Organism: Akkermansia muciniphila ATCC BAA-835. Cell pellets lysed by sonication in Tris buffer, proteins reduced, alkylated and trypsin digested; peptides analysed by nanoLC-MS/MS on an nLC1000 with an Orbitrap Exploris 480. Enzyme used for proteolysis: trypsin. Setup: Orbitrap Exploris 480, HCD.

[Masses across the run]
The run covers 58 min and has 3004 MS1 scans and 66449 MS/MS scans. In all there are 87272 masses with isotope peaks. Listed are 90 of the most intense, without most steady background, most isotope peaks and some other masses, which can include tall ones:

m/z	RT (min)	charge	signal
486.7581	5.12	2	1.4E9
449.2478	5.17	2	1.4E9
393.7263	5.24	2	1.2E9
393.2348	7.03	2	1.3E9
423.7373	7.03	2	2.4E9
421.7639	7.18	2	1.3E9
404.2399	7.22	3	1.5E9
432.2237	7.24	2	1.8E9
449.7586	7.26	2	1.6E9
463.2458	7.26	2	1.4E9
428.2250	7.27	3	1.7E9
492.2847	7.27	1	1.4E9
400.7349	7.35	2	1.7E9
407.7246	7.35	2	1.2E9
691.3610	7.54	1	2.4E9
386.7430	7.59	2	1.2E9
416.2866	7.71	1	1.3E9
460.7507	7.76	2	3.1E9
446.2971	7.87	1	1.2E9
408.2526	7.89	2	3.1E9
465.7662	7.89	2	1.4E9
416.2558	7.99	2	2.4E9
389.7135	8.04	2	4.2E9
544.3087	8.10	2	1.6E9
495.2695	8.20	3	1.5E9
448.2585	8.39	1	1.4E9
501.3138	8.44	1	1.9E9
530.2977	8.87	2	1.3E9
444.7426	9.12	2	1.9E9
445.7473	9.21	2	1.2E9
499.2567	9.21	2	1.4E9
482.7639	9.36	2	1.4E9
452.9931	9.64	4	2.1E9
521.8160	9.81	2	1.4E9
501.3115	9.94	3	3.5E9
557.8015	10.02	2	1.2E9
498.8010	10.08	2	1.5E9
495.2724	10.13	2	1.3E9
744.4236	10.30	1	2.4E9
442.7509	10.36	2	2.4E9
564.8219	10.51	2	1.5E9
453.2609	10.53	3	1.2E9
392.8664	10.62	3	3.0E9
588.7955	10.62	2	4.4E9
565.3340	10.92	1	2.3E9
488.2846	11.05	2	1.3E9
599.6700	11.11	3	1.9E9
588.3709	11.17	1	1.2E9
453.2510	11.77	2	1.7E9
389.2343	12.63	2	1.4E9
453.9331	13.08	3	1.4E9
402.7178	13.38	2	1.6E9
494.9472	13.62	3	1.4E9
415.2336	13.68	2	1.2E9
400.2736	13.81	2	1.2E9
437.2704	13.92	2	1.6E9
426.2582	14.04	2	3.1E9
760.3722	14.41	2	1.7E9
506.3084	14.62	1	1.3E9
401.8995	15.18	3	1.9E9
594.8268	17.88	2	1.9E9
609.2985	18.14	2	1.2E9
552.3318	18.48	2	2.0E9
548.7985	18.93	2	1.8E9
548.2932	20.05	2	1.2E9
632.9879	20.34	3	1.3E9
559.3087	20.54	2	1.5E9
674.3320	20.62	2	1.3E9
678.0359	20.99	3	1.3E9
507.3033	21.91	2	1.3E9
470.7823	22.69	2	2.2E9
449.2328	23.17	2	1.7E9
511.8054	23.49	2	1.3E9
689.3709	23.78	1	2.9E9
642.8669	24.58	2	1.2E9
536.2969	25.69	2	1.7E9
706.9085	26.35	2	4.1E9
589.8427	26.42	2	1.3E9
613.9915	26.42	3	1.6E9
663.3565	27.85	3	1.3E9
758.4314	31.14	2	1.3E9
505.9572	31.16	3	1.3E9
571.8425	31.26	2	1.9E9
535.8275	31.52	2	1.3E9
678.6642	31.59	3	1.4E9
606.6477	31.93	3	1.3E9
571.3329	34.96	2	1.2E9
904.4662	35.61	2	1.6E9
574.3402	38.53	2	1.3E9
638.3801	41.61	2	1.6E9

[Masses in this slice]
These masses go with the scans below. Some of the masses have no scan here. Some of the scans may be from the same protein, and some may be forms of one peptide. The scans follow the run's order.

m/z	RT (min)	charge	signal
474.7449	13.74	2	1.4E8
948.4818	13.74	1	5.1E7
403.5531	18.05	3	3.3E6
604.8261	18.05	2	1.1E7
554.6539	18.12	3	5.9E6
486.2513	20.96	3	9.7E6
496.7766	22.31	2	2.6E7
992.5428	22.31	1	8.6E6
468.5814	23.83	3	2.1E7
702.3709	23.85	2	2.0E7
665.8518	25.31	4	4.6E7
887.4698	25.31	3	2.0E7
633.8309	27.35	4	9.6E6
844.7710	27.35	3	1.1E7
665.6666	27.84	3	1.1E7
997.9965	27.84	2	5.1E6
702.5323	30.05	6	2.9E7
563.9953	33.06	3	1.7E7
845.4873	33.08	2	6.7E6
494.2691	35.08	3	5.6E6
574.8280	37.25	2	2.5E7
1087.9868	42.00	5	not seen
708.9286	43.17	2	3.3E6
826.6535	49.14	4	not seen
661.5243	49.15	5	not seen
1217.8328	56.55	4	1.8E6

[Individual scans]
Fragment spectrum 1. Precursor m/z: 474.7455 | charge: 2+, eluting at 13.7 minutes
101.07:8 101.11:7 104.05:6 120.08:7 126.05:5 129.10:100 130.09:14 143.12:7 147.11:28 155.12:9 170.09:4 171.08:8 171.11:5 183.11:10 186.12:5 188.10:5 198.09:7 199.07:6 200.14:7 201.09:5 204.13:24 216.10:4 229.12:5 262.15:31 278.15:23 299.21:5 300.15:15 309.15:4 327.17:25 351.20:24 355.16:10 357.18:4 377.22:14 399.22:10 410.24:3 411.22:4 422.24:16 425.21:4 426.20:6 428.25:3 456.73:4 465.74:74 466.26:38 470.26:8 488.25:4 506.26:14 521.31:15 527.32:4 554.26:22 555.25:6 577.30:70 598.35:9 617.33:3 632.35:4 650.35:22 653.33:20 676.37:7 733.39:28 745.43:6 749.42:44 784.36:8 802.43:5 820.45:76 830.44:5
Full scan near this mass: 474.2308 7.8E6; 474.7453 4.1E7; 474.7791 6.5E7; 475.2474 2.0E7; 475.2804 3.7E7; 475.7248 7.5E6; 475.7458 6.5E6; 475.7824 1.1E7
Assignments: 147.11 (y1 +K), 278.15 (y2 +M), 377.22 (y3 +V), 506.26 (y4 +E), 577.30 (y5 +A), 676.37 (y6 +V), 733.39 (y7 +G), 216.10 (b2 +QS), 129.10 (y1-H2O), 130.09 (y1-NH3), 488.25 (y4-H2O), 198.09 (b2-H2O), 199.07 (b2-NH3), 355.16 (b4-NH3), 425.21 (b5-H2O), 426.20 (b5-NH3), 554.26 (b6-H2O), 653.33 (b7-H2O), 784.36 (b8-H2O), 101.07 (a1), 188.10 (a2), 465.74 (parent-H2O^2), 357.18 (int. GVAE), 101.11 (K immonium), 104.05 (M immonium)
Match: QSGVAEVMK
Confidence: 99%
From: starch synthase (Amuc_1869, B2UN72)
Likely also present: AVEVAFGKK, charge 2, m/z 474.78; its peaks: 171.11 (b2), 300.15 (b3), 399.22 (b4), 470.26 (b5), 617.33 (b6)

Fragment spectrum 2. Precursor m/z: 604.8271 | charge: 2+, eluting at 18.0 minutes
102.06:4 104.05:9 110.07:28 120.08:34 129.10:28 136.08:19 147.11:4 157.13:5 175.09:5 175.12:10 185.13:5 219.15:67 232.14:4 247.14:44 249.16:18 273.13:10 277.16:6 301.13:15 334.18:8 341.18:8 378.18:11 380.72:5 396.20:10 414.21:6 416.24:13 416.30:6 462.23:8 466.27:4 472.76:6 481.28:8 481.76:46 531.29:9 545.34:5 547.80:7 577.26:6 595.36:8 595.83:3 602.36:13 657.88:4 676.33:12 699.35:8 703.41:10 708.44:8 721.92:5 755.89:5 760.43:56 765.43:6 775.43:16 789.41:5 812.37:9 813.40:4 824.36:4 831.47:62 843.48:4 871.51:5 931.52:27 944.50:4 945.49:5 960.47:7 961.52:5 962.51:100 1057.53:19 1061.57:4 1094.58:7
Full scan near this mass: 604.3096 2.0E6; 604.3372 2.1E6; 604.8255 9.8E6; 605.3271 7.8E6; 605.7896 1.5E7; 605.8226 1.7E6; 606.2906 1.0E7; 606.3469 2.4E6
Assignments: 175.12 (y1 +R), 416.30 (y3 +KL), 545.34 (y4 +E), 602.36 (y5 +G), 703.41 (y6 +T), 760.43 (y7 +G), 380.72 (y7^2), 831.47 (y8 +A), 416.24 (y8^2), 962.51 (y9 +M), 481.76 (y9^2), 1061.57 (y10 +V), 531.29 (y10^2), 247.14 (b2 +FV), 378.18 (b3 +M), 944.50 (y9-H2O), 945.49 (y9-NH3), 472.76 (y9-H2O^2), 219.15 (a2), 595.83 (parent-H2O^2), 102.06 (E immonium), 104.05 (M immonium), 120.08 (F immonium)
Match: FVMAGTGEKLR
Confidence: 99%
From: starch synthase (Amuc_1869, B2UN72)
Likely also present: HYLPDKPGNIVDTEGR, charge 3, m/z 604.31; its peaks: 232.14 (y2), 301.13 (b2), 414.21 (b3), 462.23 (y4), 577.26 (y5), 676.33 (y6), 789.41 (y7), 1057.53 (y10)

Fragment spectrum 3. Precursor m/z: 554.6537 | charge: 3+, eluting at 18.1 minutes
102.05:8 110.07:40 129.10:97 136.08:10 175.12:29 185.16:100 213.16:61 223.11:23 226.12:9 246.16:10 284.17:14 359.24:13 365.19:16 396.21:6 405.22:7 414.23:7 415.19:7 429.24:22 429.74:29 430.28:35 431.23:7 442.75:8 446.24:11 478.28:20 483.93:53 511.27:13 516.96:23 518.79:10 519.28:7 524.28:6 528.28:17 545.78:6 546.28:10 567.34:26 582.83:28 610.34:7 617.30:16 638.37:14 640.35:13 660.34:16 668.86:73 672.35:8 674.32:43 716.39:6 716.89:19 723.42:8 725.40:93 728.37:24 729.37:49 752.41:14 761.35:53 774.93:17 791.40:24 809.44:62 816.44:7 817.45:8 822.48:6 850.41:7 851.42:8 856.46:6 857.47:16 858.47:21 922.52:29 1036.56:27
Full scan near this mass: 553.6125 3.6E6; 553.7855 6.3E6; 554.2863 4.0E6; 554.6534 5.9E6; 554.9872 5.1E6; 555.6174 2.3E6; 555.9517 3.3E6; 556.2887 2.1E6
Assignments: 175.12 (y1 +R), 246.16 (y2 +A), 359.24 (y3 +I), 430.28 (y4 +A), 567.34 (y5 +H), 284.17 (y5^2), 638.37 (y6 +A), 752.41 (y7 +N), 809.44 (y8 +G), 405.22 (y8^2), 922.52 (y9 +I), 1036.56 (y10 +N), 518.79 (y10^2), 582.83 (y11^2 +K), 640.35 (y12^2 +D), 668.86 (y13^2 +G), 446.24 (y13^3), 725.40 (y14^2 +I), 483.93 (y14^3), 774.93 (y15^2 +V), 516.96 (y15^3), 213.16 (b2 +IV), 660.34 (y13-NH3^2), 716.39 (y14-H2O^2), 716.89 (y14-NH3^2), 185.16 (a2), 415.19 (int. GDKN), 110.07 (H immonium)
Match: IVIGDKNIGNAHAIAR
Confidence: 99%
From: Short-chain dehydrogenase/reductase SDR (Amuc_1001, B2UQU3)
Likely also present: LNHLPSELSGGEQQR, charge 3, m/z 555.62; its peaks: 365.19 (b3), 431.23 (y3), 478.28 (b4), 617.30 (y5), 674.32 (y6), 761.35 (y7), 791.40 (b7)

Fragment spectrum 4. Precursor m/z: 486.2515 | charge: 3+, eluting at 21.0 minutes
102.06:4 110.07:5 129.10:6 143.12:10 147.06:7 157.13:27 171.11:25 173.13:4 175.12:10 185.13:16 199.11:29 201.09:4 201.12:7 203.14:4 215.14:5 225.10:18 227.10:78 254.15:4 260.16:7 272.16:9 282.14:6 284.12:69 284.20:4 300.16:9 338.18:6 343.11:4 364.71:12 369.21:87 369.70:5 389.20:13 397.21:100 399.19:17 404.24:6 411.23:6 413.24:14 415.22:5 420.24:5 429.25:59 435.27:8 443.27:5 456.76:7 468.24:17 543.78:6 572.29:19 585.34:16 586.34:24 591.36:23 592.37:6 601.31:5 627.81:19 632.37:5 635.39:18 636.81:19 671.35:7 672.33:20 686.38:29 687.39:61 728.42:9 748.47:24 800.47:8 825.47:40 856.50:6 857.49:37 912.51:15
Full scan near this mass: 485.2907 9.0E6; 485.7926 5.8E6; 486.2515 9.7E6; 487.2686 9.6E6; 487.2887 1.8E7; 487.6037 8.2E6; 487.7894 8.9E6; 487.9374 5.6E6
Assignments: -
Match: unknown

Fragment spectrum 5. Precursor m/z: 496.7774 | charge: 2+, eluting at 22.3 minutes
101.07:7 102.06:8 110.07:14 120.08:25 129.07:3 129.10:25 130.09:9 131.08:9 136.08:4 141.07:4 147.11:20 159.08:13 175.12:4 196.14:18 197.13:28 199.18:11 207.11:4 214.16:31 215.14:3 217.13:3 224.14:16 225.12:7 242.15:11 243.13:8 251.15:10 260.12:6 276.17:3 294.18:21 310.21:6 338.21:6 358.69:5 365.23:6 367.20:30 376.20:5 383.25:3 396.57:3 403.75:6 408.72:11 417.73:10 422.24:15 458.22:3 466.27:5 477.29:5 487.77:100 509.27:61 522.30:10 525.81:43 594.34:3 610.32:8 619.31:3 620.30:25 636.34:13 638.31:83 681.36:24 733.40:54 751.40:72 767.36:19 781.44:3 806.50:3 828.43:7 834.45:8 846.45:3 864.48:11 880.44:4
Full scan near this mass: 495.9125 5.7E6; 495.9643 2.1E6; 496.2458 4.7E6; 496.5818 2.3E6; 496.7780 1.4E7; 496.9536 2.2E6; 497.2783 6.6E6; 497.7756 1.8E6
Assignments: 147.11 (y1 +K), 294.18 (y2 +F), 422.24 (y4 +GA), 509.27 (y5 +S), 638.31 (y6 +E), 751.40 (y7 +I), 376.20 (y7^2), 864.48 (y8 +L), 242.15 (b2 +QL), 129.10 (y1-H2O), 130.09 (y1-NH3), 276.17 (y2-H2O), 620.30 (y6-H2O), 224.14 (b2-H2O), 225.12 (b2-NH3), 338.21 (b3-NH3), 466.27 (b4-H2O), 610.32 (b6-H2O), 681.36 (b7-H2O), 828.43 (b8-H2O), 101.07 (a1), 214.16 (a2), 487.77 (parent-H2O^2), 129.07 (int. GA), 215.14 (int. IE-CO), 243.13 (int. IE), 102.06 (E immonium), 120.08 (F immonium)
Match: QLIESGAFK
Confidence: 90%
From: starch synthase (Amuc_1869, B2UN72)

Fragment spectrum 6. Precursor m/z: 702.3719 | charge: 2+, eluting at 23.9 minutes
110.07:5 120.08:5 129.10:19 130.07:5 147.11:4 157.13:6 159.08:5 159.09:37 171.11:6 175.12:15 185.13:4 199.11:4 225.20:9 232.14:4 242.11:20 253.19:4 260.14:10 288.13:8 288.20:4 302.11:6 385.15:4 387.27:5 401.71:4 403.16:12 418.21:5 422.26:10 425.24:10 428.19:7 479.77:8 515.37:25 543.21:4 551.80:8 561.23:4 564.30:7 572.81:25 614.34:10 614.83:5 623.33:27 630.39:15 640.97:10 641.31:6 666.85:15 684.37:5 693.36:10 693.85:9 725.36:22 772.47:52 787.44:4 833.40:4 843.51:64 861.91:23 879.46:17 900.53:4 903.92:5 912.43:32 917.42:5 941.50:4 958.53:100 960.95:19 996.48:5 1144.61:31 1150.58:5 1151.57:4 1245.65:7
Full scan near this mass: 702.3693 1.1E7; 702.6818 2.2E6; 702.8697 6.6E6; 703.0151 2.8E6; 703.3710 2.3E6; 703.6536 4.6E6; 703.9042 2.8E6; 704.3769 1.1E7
Assignments: 175.12 (y1 +R), 288.20 (y2 +I), 387.27 (y3 +V), 515.37 (y4 +K), 630.39 (y5 +D), 772.47 (y7 +AA), 843.51 (y8 +A), 422.26 (y8^2), 958.53 (y9 +D), 479.77 (y9^2), 1144.61 (y10 +W), 572.81 (y10^2), 1245.65 (y11 +T), 623.33 (y11^2), 666.85 (y12^2 +S), 159.08 (b2 +AS), 561.23 (b5 +TWD), 941.50 (y9-NH3), 564.30 (y10-NH3^2), 242.11 (b3-H2O), 428.19 (b4-H2O), 693.36 (parent-H2O^2), 693.85 (parent-NH3^2), 260.14 (int. TW-CO), 288.13 (int. TW), 302.11 (int. WD), 385.15 (int. TWD-H2O), 403.16 (int. TWD), 159.09 (W immonium)
Match: ASTWDAAADKVIR
Confidence: 99%
From: starch synthase (Amuc_1869, B2UN72)

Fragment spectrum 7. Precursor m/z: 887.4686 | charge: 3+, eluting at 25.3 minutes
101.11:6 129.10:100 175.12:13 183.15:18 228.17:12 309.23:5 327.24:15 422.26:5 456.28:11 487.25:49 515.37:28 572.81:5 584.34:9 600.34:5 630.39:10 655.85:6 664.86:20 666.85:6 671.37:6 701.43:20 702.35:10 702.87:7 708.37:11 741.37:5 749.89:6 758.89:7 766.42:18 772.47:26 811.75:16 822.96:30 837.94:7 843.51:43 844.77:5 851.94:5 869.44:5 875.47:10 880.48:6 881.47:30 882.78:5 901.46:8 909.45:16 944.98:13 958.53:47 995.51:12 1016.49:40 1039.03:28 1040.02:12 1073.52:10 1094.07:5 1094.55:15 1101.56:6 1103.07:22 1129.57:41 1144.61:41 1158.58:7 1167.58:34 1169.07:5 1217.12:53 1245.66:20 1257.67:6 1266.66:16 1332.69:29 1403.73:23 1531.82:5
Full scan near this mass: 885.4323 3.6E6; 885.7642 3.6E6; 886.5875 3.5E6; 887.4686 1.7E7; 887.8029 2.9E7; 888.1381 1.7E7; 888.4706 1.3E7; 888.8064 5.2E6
Relative to scan 6, the neutral mass is about 1256.65 Da heavier. Shared peaks include that scan's y7, y8, y8^2, y9, y10, y10^2, y11 and y12^2.
Assignments: 175.12 (y1 +R), 515.37 (y4 +KVI), 630.39 (y5 +D), 701.43 (y6 +A), 772.47 (y7 +A), 843.51 (y8 +A), 422.26 (y8^2), 958.53 (y9 +D), 1144.61 (y10 +W), 572.81 (y10^2), 1245.66 (y11 +T), 1332.69 (y12 +S), 666.85 (y12^2), 1403.73 (y13 +A), 1531.82 (y14 +K), 766.42 (y14^2), 822.96 (y15^2 +I), 880.48 (y16^2 +D), 995.51 (y18^2 +TE), 1039.03 (y19^2 +S), 1103.07 (y20^2 +Q), 1167.58 (y21^2 +E), 1217.12 (y22^2 +V), 811.75 (y22^3), 1266.66 (y23^2 +V), 844.77 (y23^3), 228.17 (b2 +KV), 327.24 (b3 +V), 456.28 (b4 +E), 584.34 (b5 +Q), 671.37 (b6 +S), 901.46 (b8 +TE), 1016.49 (b9 +D), 1129.57 (b10 +I), 1257.67 (b11 +K), 664.86 (b12^2 +A), 708.37 (b13^2 +S), 758.89 (b14^2 +T), 851.94 (b15^2 +W), 909.45 (b16^2 +D), 1073.52 (b20^2), 1094.55 (y20-NH3^2), 1158.58 (y21-H2O^2), 309.23 (b3-H2O), 655.85 (b12-H2O^2), 749.89 (b14-H2O^2), 101.11 (a1), 881.47 (parent-H2O^3)
Match: KVVEQSTEDIKASTWDAAADKVIR
Confidence: 99%
From: starch synthase (Amuc_1869, B2UN72)

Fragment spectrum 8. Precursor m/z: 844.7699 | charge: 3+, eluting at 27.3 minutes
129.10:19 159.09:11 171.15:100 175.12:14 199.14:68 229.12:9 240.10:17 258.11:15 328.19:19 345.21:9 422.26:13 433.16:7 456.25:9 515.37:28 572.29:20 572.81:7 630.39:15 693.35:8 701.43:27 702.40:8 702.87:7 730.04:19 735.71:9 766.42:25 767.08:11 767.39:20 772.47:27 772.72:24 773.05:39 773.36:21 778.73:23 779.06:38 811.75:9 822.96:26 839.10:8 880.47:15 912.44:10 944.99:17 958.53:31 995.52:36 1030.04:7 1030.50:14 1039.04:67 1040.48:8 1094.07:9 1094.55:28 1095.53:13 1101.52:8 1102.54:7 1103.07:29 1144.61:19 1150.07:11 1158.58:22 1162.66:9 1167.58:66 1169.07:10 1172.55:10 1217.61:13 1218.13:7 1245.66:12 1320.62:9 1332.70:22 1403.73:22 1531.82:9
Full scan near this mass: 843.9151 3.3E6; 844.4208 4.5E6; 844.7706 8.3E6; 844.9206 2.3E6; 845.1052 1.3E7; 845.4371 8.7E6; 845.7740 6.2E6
Against scan 7, this peptide measures about 128.10 Da lighter. The peaks in common include scan 7's y14^2, y15^2, y16^2, y18^2, y19^2, y20^2, y21^2 and y22^3. Shifted by that mass: scan 7's b3 to 199.14 (b2 here), b4 to 328.19 (b3 here), b5 to 456.25 (b4 here), b8 to 773.36 (b7 here).
Assignments: 175.12 (y1 +R), 515.37 (y4 +KVI), 630.39 (y5 +D), 701.43 (y6 +A), 772.47 (y7 +A), 422.26 (y8^2 +A), 958.53 (y9 +D), 1144.61 (y10 +W), 572.81 (y10^2), 1245.66 (y11 +T), 1332.70 (y12 +S), 1403.73 (y13 +A), 1531.82 (y14 +K), 766.42 (y14^2), 822.96 (y15^2 +I), 880.47 (y16^2 +D), 944.99 (y17^2 +E), 995.52 (y18^2 +T), 1039.04 (y19^2 +S), 1103.07 (y20^2 +Q), 735.71 (y20^3), 1167.58 (y21^2 +E), 778.73 (y21^3), 811.75 (y22^3 +V), 199.14 (b2 +VV), 328.19 (b3 +E), 456.25 (b4 +Q), 773.36 (b7 +STE), 1094.55 (y20-NH3^2), 1158.58 (y21-H2O^2), 171.15 (a2), 839.10 (parent-NH3^3), 229.12 (int. VE), 240.10 (int. EQ-H2O), 258.11 (int. EQ), 433.16 (int. STED), 159.09 (W immonium), 779.06 (y21^3+i)
Match: VVEQSTEDIKASTWDAAADKVIR
Confidence: 99%
From: starch synthase (Amuc_1869, B2UN72)

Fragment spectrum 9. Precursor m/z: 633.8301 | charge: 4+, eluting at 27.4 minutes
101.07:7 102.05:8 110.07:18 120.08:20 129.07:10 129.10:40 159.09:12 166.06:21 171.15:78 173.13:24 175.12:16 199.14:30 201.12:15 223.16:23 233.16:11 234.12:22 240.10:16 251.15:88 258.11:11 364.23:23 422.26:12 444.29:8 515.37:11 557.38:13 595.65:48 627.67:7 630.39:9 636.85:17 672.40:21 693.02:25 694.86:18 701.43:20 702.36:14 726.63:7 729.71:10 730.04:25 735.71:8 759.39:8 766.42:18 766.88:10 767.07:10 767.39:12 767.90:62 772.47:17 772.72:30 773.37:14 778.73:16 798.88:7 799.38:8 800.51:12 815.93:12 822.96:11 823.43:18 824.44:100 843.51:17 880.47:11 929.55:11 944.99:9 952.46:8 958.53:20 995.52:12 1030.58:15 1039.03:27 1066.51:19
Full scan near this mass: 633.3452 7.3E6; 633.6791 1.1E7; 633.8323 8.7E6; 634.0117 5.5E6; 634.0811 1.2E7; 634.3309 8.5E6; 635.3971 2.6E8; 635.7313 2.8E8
The same neutral mass as scan 8, at another charge and at about the same time. Shared peaks include that scan's y14^2, y15^2, y16^2, y17^2, y18^2, y19^2, y20^3 and y21^3.
Assignments: 175.12 (y1 +R), 515.37 (y4 +KVI), 630.39 (y5 +D), 701.43 (y6 +A), 772.47 (y7 +A), 843.51 (y8 +A), 422.26 (y8^2), 958.53 (y9 +D), 766.42 (y14^2), 822.96 (y15^2 +I), 880.47 (y16^2 +D), 944.99 (y17^2 +E), 995.52 (y18^2 +T), 1039.03 (y19^2 +S), 693.02 (y19^3), 735.71 (y20^3 +Q), 778.73 (y21^3 +E), 199.14 (b2 +VV), 773.37 (b7), 171.15 (a2), 258.11 (int. DAA), 101.07 (Q immonium), 102.05 (E immonium), 159.09 (W immonium)
Match: VVEQSTEDIKASTWDAAADKVIR
Confidence: 99%
From: starch synthase (Amuc_1869, B2UN72)
Likely also present: LHIFDNQTEKDLAVVR, charge 3, m/z 633.34; its peaks: 251.15 (b2), 364.23 (b3), 444.29 (y4), 557.38 (y5), 672.40 (y6), 929.55 (y8), 1030.58 (y9)

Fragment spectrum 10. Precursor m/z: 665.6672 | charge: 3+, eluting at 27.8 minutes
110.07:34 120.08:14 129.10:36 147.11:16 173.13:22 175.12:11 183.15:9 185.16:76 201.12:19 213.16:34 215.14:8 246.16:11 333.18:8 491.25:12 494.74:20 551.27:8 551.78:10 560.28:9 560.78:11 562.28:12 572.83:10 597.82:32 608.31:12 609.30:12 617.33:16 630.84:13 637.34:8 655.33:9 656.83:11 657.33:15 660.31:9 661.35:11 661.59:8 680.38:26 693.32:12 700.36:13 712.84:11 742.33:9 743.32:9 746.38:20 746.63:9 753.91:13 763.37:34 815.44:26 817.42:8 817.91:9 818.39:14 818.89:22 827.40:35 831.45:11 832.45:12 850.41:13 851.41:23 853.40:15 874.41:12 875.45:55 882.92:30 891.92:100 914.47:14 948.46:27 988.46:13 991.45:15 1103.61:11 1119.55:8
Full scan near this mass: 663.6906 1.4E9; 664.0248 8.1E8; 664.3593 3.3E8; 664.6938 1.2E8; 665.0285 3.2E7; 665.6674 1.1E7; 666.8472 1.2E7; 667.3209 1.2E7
Assignments: 147.11 (y1 +K), 333.18 (y3 +GE), 491.25 (y5 +GT), 562.28 (y6 +A), 693.32 (y7 +M), 597.82 (y11^2), 655.33 (y12^2 +D), 712.84 (y13^2 +D), 763.37 (y14^2 +T), 827.40 (y15^2 +Q), 891.92 (y16^2 +E), 948.46 (y17^2 +L), 213.16 (b2 +VL), 129.10 (y1-H2O), 818.39 (y15-H2O^2), 818.89 (y15-NH3^2), 882.92 (y16-H2O^2), 185.16 (a2), 120.08 (F immonium)
Match: VLEQTDDVRFVMAGTGEK
Confidence: 99%
From: starch synthase (Amuc_1869, B2UN72)

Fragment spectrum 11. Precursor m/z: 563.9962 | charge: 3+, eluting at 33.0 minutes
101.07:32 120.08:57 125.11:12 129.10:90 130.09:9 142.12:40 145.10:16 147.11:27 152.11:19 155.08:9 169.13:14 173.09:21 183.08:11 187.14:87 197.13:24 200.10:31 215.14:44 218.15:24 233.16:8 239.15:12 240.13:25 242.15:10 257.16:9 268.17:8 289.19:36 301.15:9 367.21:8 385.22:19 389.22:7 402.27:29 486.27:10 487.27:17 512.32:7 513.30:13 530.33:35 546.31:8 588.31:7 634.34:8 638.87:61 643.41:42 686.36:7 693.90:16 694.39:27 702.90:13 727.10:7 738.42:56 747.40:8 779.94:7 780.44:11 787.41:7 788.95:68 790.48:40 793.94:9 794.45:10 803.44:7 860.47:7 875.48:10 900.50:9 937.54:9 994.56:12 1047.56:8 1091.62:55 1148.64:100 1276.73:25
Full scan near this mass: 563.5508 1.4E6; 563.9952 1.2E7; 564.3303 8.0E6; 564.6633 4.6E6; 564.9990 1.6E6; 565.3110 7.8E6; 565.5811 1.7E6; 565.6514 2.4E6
Assignments: 147.11 (y1 +K), 218.15 (y2 +A), 289.19 (y3 +A), 145.10 (y3^2), 402.27 (y4 +I), 530.33 (y5 +Q), 643.41 (y6 +L), 790.48 (y7 +F), 937.54 (y8 +F), 994.56 (y9 +G), 1091.62 (y10 +P), 546.31 (y10^2), 1148.64 (y11 +G), 1276.73 (y12 +K), 638.87 (y12^2), 702.90 (y13^2 +Q), 738.42 (y14^2 +A), 788.95 (y15^2 +T), 215.14 (b2 +LT), 900.50 (b9), 1047.56 (b10 +F), 129.10 (y1-H2O), 130.09 (y1-NH3), 513.30 (y5-NH3), 694.39 (y13-NH3^2), 779.94 (y15-H2O^2), 197.13 (b2-H2O), 268.17 (b3-H2O), 187.14 (a2), 155.08 (int. GP), 173.09 (int. TA), 200.10 (int. AQ), 242.15 (int. LQ), 257.16 (int. QK), 301.15 (int. TAQ), 385.22 (int. AQKG), 389.22 (int. FLQ), 101.07 (Q immonium), 120.08 (F immonium), 780.44 (y15-H2O^2+i)
Match: LTAQKGPGFFLQIAAK
Confidence: 99%
From: starch synthase (Amuc_1869, B2UN72)

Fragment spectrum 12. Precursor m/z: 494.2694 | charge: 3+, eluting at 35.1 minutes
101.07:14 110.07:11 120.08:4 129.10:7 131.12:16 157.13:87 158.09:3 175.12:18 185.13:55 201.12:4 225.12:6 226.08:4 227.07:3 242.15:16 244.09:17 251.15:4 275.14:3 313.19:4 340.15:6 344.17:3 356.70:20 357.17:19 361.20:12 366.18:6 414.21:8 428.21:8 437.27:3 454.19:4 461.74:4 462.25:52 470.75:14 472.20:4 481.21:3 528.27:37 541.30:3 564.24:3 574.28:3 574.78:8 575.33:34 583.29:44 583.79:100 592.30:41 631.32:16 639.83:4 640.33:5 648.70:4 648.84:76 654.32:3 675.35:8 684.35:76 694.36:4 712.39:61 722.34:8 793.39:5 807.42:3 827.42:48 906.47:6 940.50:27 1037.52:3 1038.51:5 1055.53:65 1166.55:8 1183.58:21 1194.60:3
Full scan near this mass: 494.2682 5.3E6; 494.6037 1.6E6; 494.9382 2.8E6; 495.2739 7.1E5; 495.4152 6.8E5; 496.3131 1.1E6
Assignments: 175.12 (y1 +R), 361.20 (y2 +W), 462.25 (y3 +T), 575.33 (y4 +I), 712.39 (y5 +H), 356.70 (y5^2), 827.42 (y6 +D), 414.21 (y6^2), 940.50 (y7 +L), 470.75 (y7^2), 1055.53 (y8 +D), 528.27 (y8^2), 1183.58 (y9 +Q), 592.30 (y9^2), 648.84 (y10^2 +L), 684.35 (y11^2 +A), 185.13 (b2 +IA), 541.30 (b5 +LQD), 906.47 (b8 +LDH), 158.09 (y1-NH3), 344.17 (y2-NH3), 461.74 (y7-H2O^2), 1037.52 (y8-H2O), 1038.51 (y8-NH3), 1166.55 (y9-NH3), 583.29 (y9-H2O^2), 583.79 (y9-NH3^2), 639.83 (y10-H2O^2), 675.35 (y11-H2O^2), 157.13 (a2), 242.15 (int. LQ), 244.09 (int. QD), 251.15 (int. HI), 313.19 (int. ALQ), 357.17 (int. LQD), 366.18 (int. LDH), 472.20 (int. QDLD), 481.21 (int. DLDH), 101.07 (Q immonium), 110.07 (H immonium), 640.33 (y10-H2O^2+i)
Match: IALQDLDHITWR
Confidence: 99%
From: Helicase domain protein (Amuc_1519, B2ULF3)

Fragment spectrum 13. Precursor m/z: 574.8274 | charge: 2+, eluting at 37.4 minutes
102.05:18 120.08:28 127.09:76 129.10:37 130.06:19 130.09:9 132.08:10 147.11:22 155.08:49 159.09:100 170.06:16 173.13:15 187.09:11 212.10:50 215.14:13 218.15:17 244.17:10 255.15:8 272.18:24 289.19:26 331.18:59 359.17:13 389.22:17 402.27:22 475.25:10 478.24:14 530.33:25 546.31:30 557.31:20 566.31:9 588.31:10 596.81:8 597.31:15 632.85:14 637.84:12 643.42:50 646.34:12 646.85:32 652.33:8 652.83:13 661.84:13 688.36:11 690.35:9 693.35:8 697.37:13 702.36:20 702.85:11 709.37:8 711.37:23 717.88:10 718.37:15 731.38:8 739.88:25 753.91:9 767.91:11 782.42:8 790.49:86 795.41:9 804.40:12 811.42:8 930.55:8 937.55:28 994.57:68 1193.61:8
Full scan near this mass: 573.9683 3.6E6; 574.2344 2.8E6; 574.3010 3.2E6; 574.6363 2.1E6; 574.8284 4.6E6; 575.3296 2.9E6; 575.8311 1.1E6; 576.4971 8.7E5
Relative to scan 11, this peptide measures about 541.33 Da lighter. Recurring here: that scan's y3, y4, y5, y6, y7, y8, y9 and y10^2. Shifted by that mass: that scan's b9 to 359.17 (b4 here).
Assignments: 147.11 (y1 +K), 218.15 (y2 +A), 289.19 (y3 +A), 402.27 (y4 +I), 530.33 (y5 +Q), 643.42 (y6 +L), 790.49 (y7 +F), 937.55 (y8 +F), 994.57 (y9 +G), 546.31 (y10^2 +P), 155.08 (b2 +GP), 212.10 (b3 +G), 359.17 (b4 +F), 129.10 (y1-H2O), 130.09 (y1-NH3), 127.09 (a2), 331.18 (a4), 566.31 (parent-NH3^2), 389.22 (int. FLQ), 120.08 (F immonium)
Match: GPGFFLQIAAK
Confidence: 99%
From: starch synthase (Amuc_1869, B2UN72)

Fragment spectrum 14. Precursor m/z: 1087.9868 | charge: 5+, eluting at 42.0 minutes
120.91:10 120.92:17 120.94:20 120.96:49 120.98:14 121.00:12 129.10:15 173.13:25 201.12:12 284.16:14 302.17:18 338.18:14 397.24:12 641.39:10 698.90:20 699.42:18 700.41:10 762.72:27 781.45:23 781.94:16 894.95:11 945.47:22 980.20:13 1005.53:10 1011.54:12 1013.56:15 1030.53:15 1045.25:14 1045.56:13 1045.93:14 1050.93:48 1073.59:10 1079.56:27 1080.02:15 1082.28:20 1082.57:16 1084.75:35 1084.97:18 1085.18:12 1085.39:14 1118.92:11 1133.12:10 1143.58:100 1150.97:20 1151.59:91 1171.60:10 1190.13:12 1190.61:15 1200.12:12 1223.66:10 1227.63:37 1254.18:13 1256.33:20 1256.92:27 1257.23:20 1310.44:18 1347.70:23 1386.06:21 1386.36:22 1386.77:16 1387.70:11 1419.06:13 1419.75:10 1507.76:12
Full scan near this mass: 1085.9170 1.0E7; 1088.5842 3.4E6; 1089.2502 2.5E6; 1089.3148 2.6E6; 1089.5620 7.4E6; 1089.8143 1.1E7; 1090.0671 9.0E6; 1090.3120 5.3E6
Assignments: -
Match: not identified

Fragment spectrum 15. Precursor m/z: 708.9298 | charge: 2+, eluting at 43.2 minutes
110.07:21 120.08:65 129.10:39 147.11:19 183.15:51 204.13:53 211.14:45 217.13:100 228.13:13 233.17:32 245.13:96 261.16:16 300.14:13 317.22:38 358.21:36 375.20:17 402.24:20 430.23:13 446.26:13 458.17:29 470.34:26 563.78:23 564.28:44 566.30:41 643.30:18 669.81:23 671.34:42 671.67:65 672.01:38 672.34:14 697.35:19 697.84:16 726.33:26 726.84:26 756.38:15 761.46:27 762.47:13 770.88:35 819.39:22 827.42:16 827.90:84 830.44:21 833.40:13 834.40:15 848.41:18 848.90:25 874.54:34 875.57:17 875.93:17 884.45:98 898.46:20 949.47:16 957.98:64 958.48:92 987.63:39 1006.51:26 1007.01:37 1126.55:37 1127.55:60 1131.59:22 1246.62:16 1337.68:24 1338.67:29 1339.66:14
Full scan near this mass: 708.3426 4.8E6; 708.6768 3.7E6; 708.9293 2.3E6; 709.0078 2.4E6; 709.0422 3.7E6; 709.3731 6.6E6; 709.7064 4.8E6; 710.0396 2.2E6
Assignments: 147.11 (y1 +K), 470.34 (y4 +PLI), 761.46 (y7 +SGF), 874.54 (y8 +L), 987.63 (y9 +I), 430.23 (b5), 129.10 (y1-H2O), 402.24 (a5), 120.08 (F immonium)
Match: TGTGIILSGFPLIK
Confidence: 90%
From: Transferase hexapeptide repeat containing protein (Amuc_0639, B2UPJ9)
Likely also present: IPFINFFDGFRTSHEIGK, charge 3, m/z 709.04; its peaks: 204.13 (y2), 211.14 (b2), 317.22 (y3), 358.21 (b3), 446.26 (y4), 1131.59 (y10), 1246.62 (y11)

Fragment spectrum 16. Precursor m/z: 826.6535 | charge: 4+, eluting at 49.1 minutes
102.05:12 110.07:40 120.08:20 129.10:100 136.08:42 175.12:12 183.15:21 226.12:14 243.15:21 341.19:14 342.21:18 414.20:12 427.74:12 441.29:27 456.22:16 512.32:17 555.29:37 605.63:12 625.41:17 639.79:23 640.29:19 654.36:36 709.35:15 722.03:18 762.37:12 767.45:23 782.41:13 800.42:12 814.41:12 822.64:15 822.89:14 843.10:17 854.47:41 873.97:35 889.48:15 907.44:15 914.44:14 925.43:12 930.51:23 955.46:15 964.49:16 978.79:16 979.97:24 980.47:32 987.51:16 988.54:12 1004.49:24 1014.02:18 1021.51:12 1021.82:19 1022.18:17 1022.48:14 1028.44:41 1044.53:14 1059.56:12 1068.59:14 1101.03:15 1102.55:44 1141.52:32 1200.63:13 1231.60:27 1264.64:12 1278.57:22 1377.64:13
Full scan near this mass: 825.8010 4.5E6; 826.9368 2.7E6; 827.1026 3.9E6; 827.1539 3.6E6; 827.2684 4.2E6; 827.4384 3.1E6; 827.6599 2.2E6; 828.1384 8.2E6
Assignments: 175.12 (y1 +R), 709.35 (y5), 925.43 (y7 +TD), 1028.44 (y8 +C), 1141.52 (y9 +L), 1278.57 (y10 +H), 639.79 (y10^2), 1377.64 (y11 +V), 814.41 (y13^2 +HI), 914.44 (y15^2 +AE), 979.97 (y16^2 +M), 1101.03 (y18^2 +NK), 978.79 (y24^3), 1021.51 (y25^3 +K), 441.29 (b5), 889.48 (b8 +DFW), 1004.49 (b9 +D), 907.44 (b16^2), 955.46 (b17-NH3^2), 1231.60 (b22-H2O^2), 342.21 (int. VNK), 102.05 (E immonium), 110.07 (H immonium), 120.08 (F immonium), 136.08 (Y immonium), 980.47 (y16^2+i)
Match: GALKADFWDVNKMAEHIVHLCTDEELYR
Confidence: 99%
From: starch synthase (Amuc_1869, B2UN72)

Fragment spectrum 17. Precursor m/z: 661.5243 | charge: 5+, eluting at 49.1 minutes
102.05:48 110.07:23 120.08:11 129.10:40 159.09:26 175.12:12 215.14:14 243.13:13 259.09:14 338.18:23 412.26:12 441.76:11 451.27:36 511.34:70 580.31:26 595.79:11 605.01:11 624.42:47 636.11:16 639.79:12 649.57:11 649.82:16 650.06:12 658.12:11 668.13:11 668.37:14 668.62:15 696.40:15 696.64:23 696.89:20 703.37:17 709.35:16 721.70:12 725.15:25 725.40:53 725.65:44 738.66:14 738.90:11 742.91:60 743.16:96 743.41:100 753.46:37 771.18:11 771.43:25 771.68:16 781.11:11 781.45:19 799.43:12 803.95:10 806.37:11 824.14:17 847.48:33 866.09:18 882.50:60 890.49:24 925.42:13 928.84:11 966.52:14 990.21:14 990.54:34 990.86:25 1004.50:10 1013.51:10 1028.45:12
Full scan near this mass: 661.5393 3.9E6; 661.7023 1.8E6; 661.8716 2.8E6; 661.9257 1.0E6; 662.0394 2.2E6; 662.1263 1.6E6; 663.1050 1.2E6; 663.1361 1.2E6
The same neutral mass as scan 16, at another charge and at about the same time. The peaks in common include that scan's b9, y1, y5, y7, y8 and y10^2.
Assignments: 175.12 (y1 +R), 338.18 (y2 +Y), 451.27 (y3 +L), 580.31 (y4 +E), 709.35 (y5 +E), 925.42 (y7 +TD), 1028.45 (y8 +C), 639.79 (y10^2 +HL), 703.37 (b7), 1004.50 (b9 +WD), 1013.51 (b18^2), 721.70 (b19^3 +H), 806.37 (y6-H2O), 658.12 (parent-NH3^5), 102.05 (E immonium), 110.07 (H immonium), 120.08 (F immonium), 159.09 (W immonium)
Match: GALKADFWDVNKMAEHIVHLCTDEELYR
Confidence: 90%
From: starch synthase (Amuc_1869, B2UN72)

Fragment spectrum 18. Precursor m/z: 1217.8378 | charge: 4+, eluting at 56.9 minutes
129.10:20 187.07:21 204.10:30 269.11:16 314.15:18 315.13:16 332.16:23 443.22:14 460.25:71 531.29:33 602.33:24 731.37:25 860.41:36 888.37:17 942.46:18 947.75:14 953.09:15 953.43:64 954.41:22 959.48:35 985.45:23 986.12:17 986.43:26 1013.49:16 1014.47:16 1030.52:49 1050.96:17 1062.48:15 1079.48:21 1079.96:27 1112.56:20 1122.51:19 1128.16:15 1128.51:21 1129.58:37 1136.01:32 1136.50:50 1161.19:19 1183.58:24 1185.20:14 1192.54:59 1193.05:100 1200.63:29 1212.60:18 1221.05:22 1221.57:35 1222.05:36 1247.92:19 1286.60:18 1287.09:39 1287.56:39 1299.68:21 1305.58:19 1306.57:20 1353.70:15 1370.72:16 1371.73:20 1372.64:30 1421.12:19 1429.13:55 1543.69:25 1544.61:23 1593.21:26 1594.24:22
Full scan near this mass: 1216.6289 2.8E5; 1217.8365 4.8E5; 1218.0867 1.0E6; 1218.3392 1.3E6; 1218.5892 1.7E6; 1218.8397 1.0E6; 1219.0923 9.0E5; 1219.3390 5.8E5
Assignments: -
Match: not identified

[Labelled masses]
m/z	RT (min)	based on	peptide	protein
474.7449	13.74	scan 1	QSGVAEVMK	starch synthase (B2UN72)
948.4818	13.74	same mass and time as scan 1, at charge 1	QSGVAEVMK	starch synthase (B2UN72)
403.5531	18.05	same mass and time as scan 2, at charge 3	FVMAGTGEKLR	starch synthase (B2UN72)
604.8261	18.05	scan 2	FVMAGTGEKLR	starch synthase (B2UN72)
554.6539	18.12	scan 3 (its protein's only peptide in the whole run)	IVIGDKNIGNAHAIAR	Short-chain dehydrogenase/reductase SDR (B2UQU3) (rests on one peptide)
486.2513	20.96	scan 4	unlabelled	-
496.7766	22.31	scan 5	QLIESGAFK	starch synthase (B2UN72)
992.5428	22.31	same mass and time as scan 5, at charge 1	QLIESGAFK	starch synthase (B2UN72)
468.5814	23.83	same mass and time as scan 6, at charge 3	ASTWDAAADKVIR	starch synthase (B2UN72)
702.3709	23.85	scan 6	ASTWDAAADKVIR	starch synthase (B2UN72)
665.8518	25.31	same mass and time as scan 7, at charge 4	KVVEQSTEDIKASTWDAAADKVIR	starch synthase (B2UN72)
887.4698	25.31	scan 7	KVVEQSTEDIKASTWDAAADKVIR	starch synthase (B2UN72)
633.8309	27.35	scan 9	VVEQSTEDIKASTWDAAADKVIR	starch synthase (B2UN72)
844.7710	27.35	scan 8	VVEQSTEDIKASTWDAAADKVIR	starch synthase (B2UN72)
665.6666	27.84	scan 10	VLEQTDDVRFVMAGTGEK	starch synthase (B2UN72)
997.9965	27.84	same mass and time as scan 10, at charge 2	VLEQTDDVRFVMAGTGEK	starch synthase (B2UN72)
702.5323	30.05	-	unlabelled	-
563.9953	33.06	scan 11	LTAQKGPGFFLQIAAK	starch synthase (B2UN72)
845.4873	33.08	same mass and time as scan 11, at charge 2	LTAQKGPGFFLQIAAK	starch synthase (B2UN72)
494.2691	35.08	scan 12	IALQDLDHITWR	Helicase domain protein (B2ULF3)
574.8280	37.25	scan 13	GPGFFLQIAAK	starch synthase (B2UN72)
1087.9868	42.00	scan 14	unlabelled	-
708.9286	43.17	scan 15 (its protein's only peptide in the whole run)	TGTGIILSGFPLIK	Transferase hexapeptide repeat containing protein (B2UPJ9) (rests on one peptide)
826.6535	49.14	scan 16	GALKADFWDVNKMAEHIVHLCTDEELYR	starch synthase (B2UN72)
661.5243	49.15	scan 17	GALKADFWDVNKMAEHIVHLCTDEELYR	starch synthase (B2UN72)
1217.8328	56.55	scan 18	unlabelled	-

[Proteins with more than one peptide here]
- Scans 1, 2, 5, 6, 7, 8, 9, 10, 11, 13, 16 and 17: 10 peptides of starch synthase (Amuc_1869, B2UN72). These scans cover residues 265-309 and 364-424 of its 432 residues.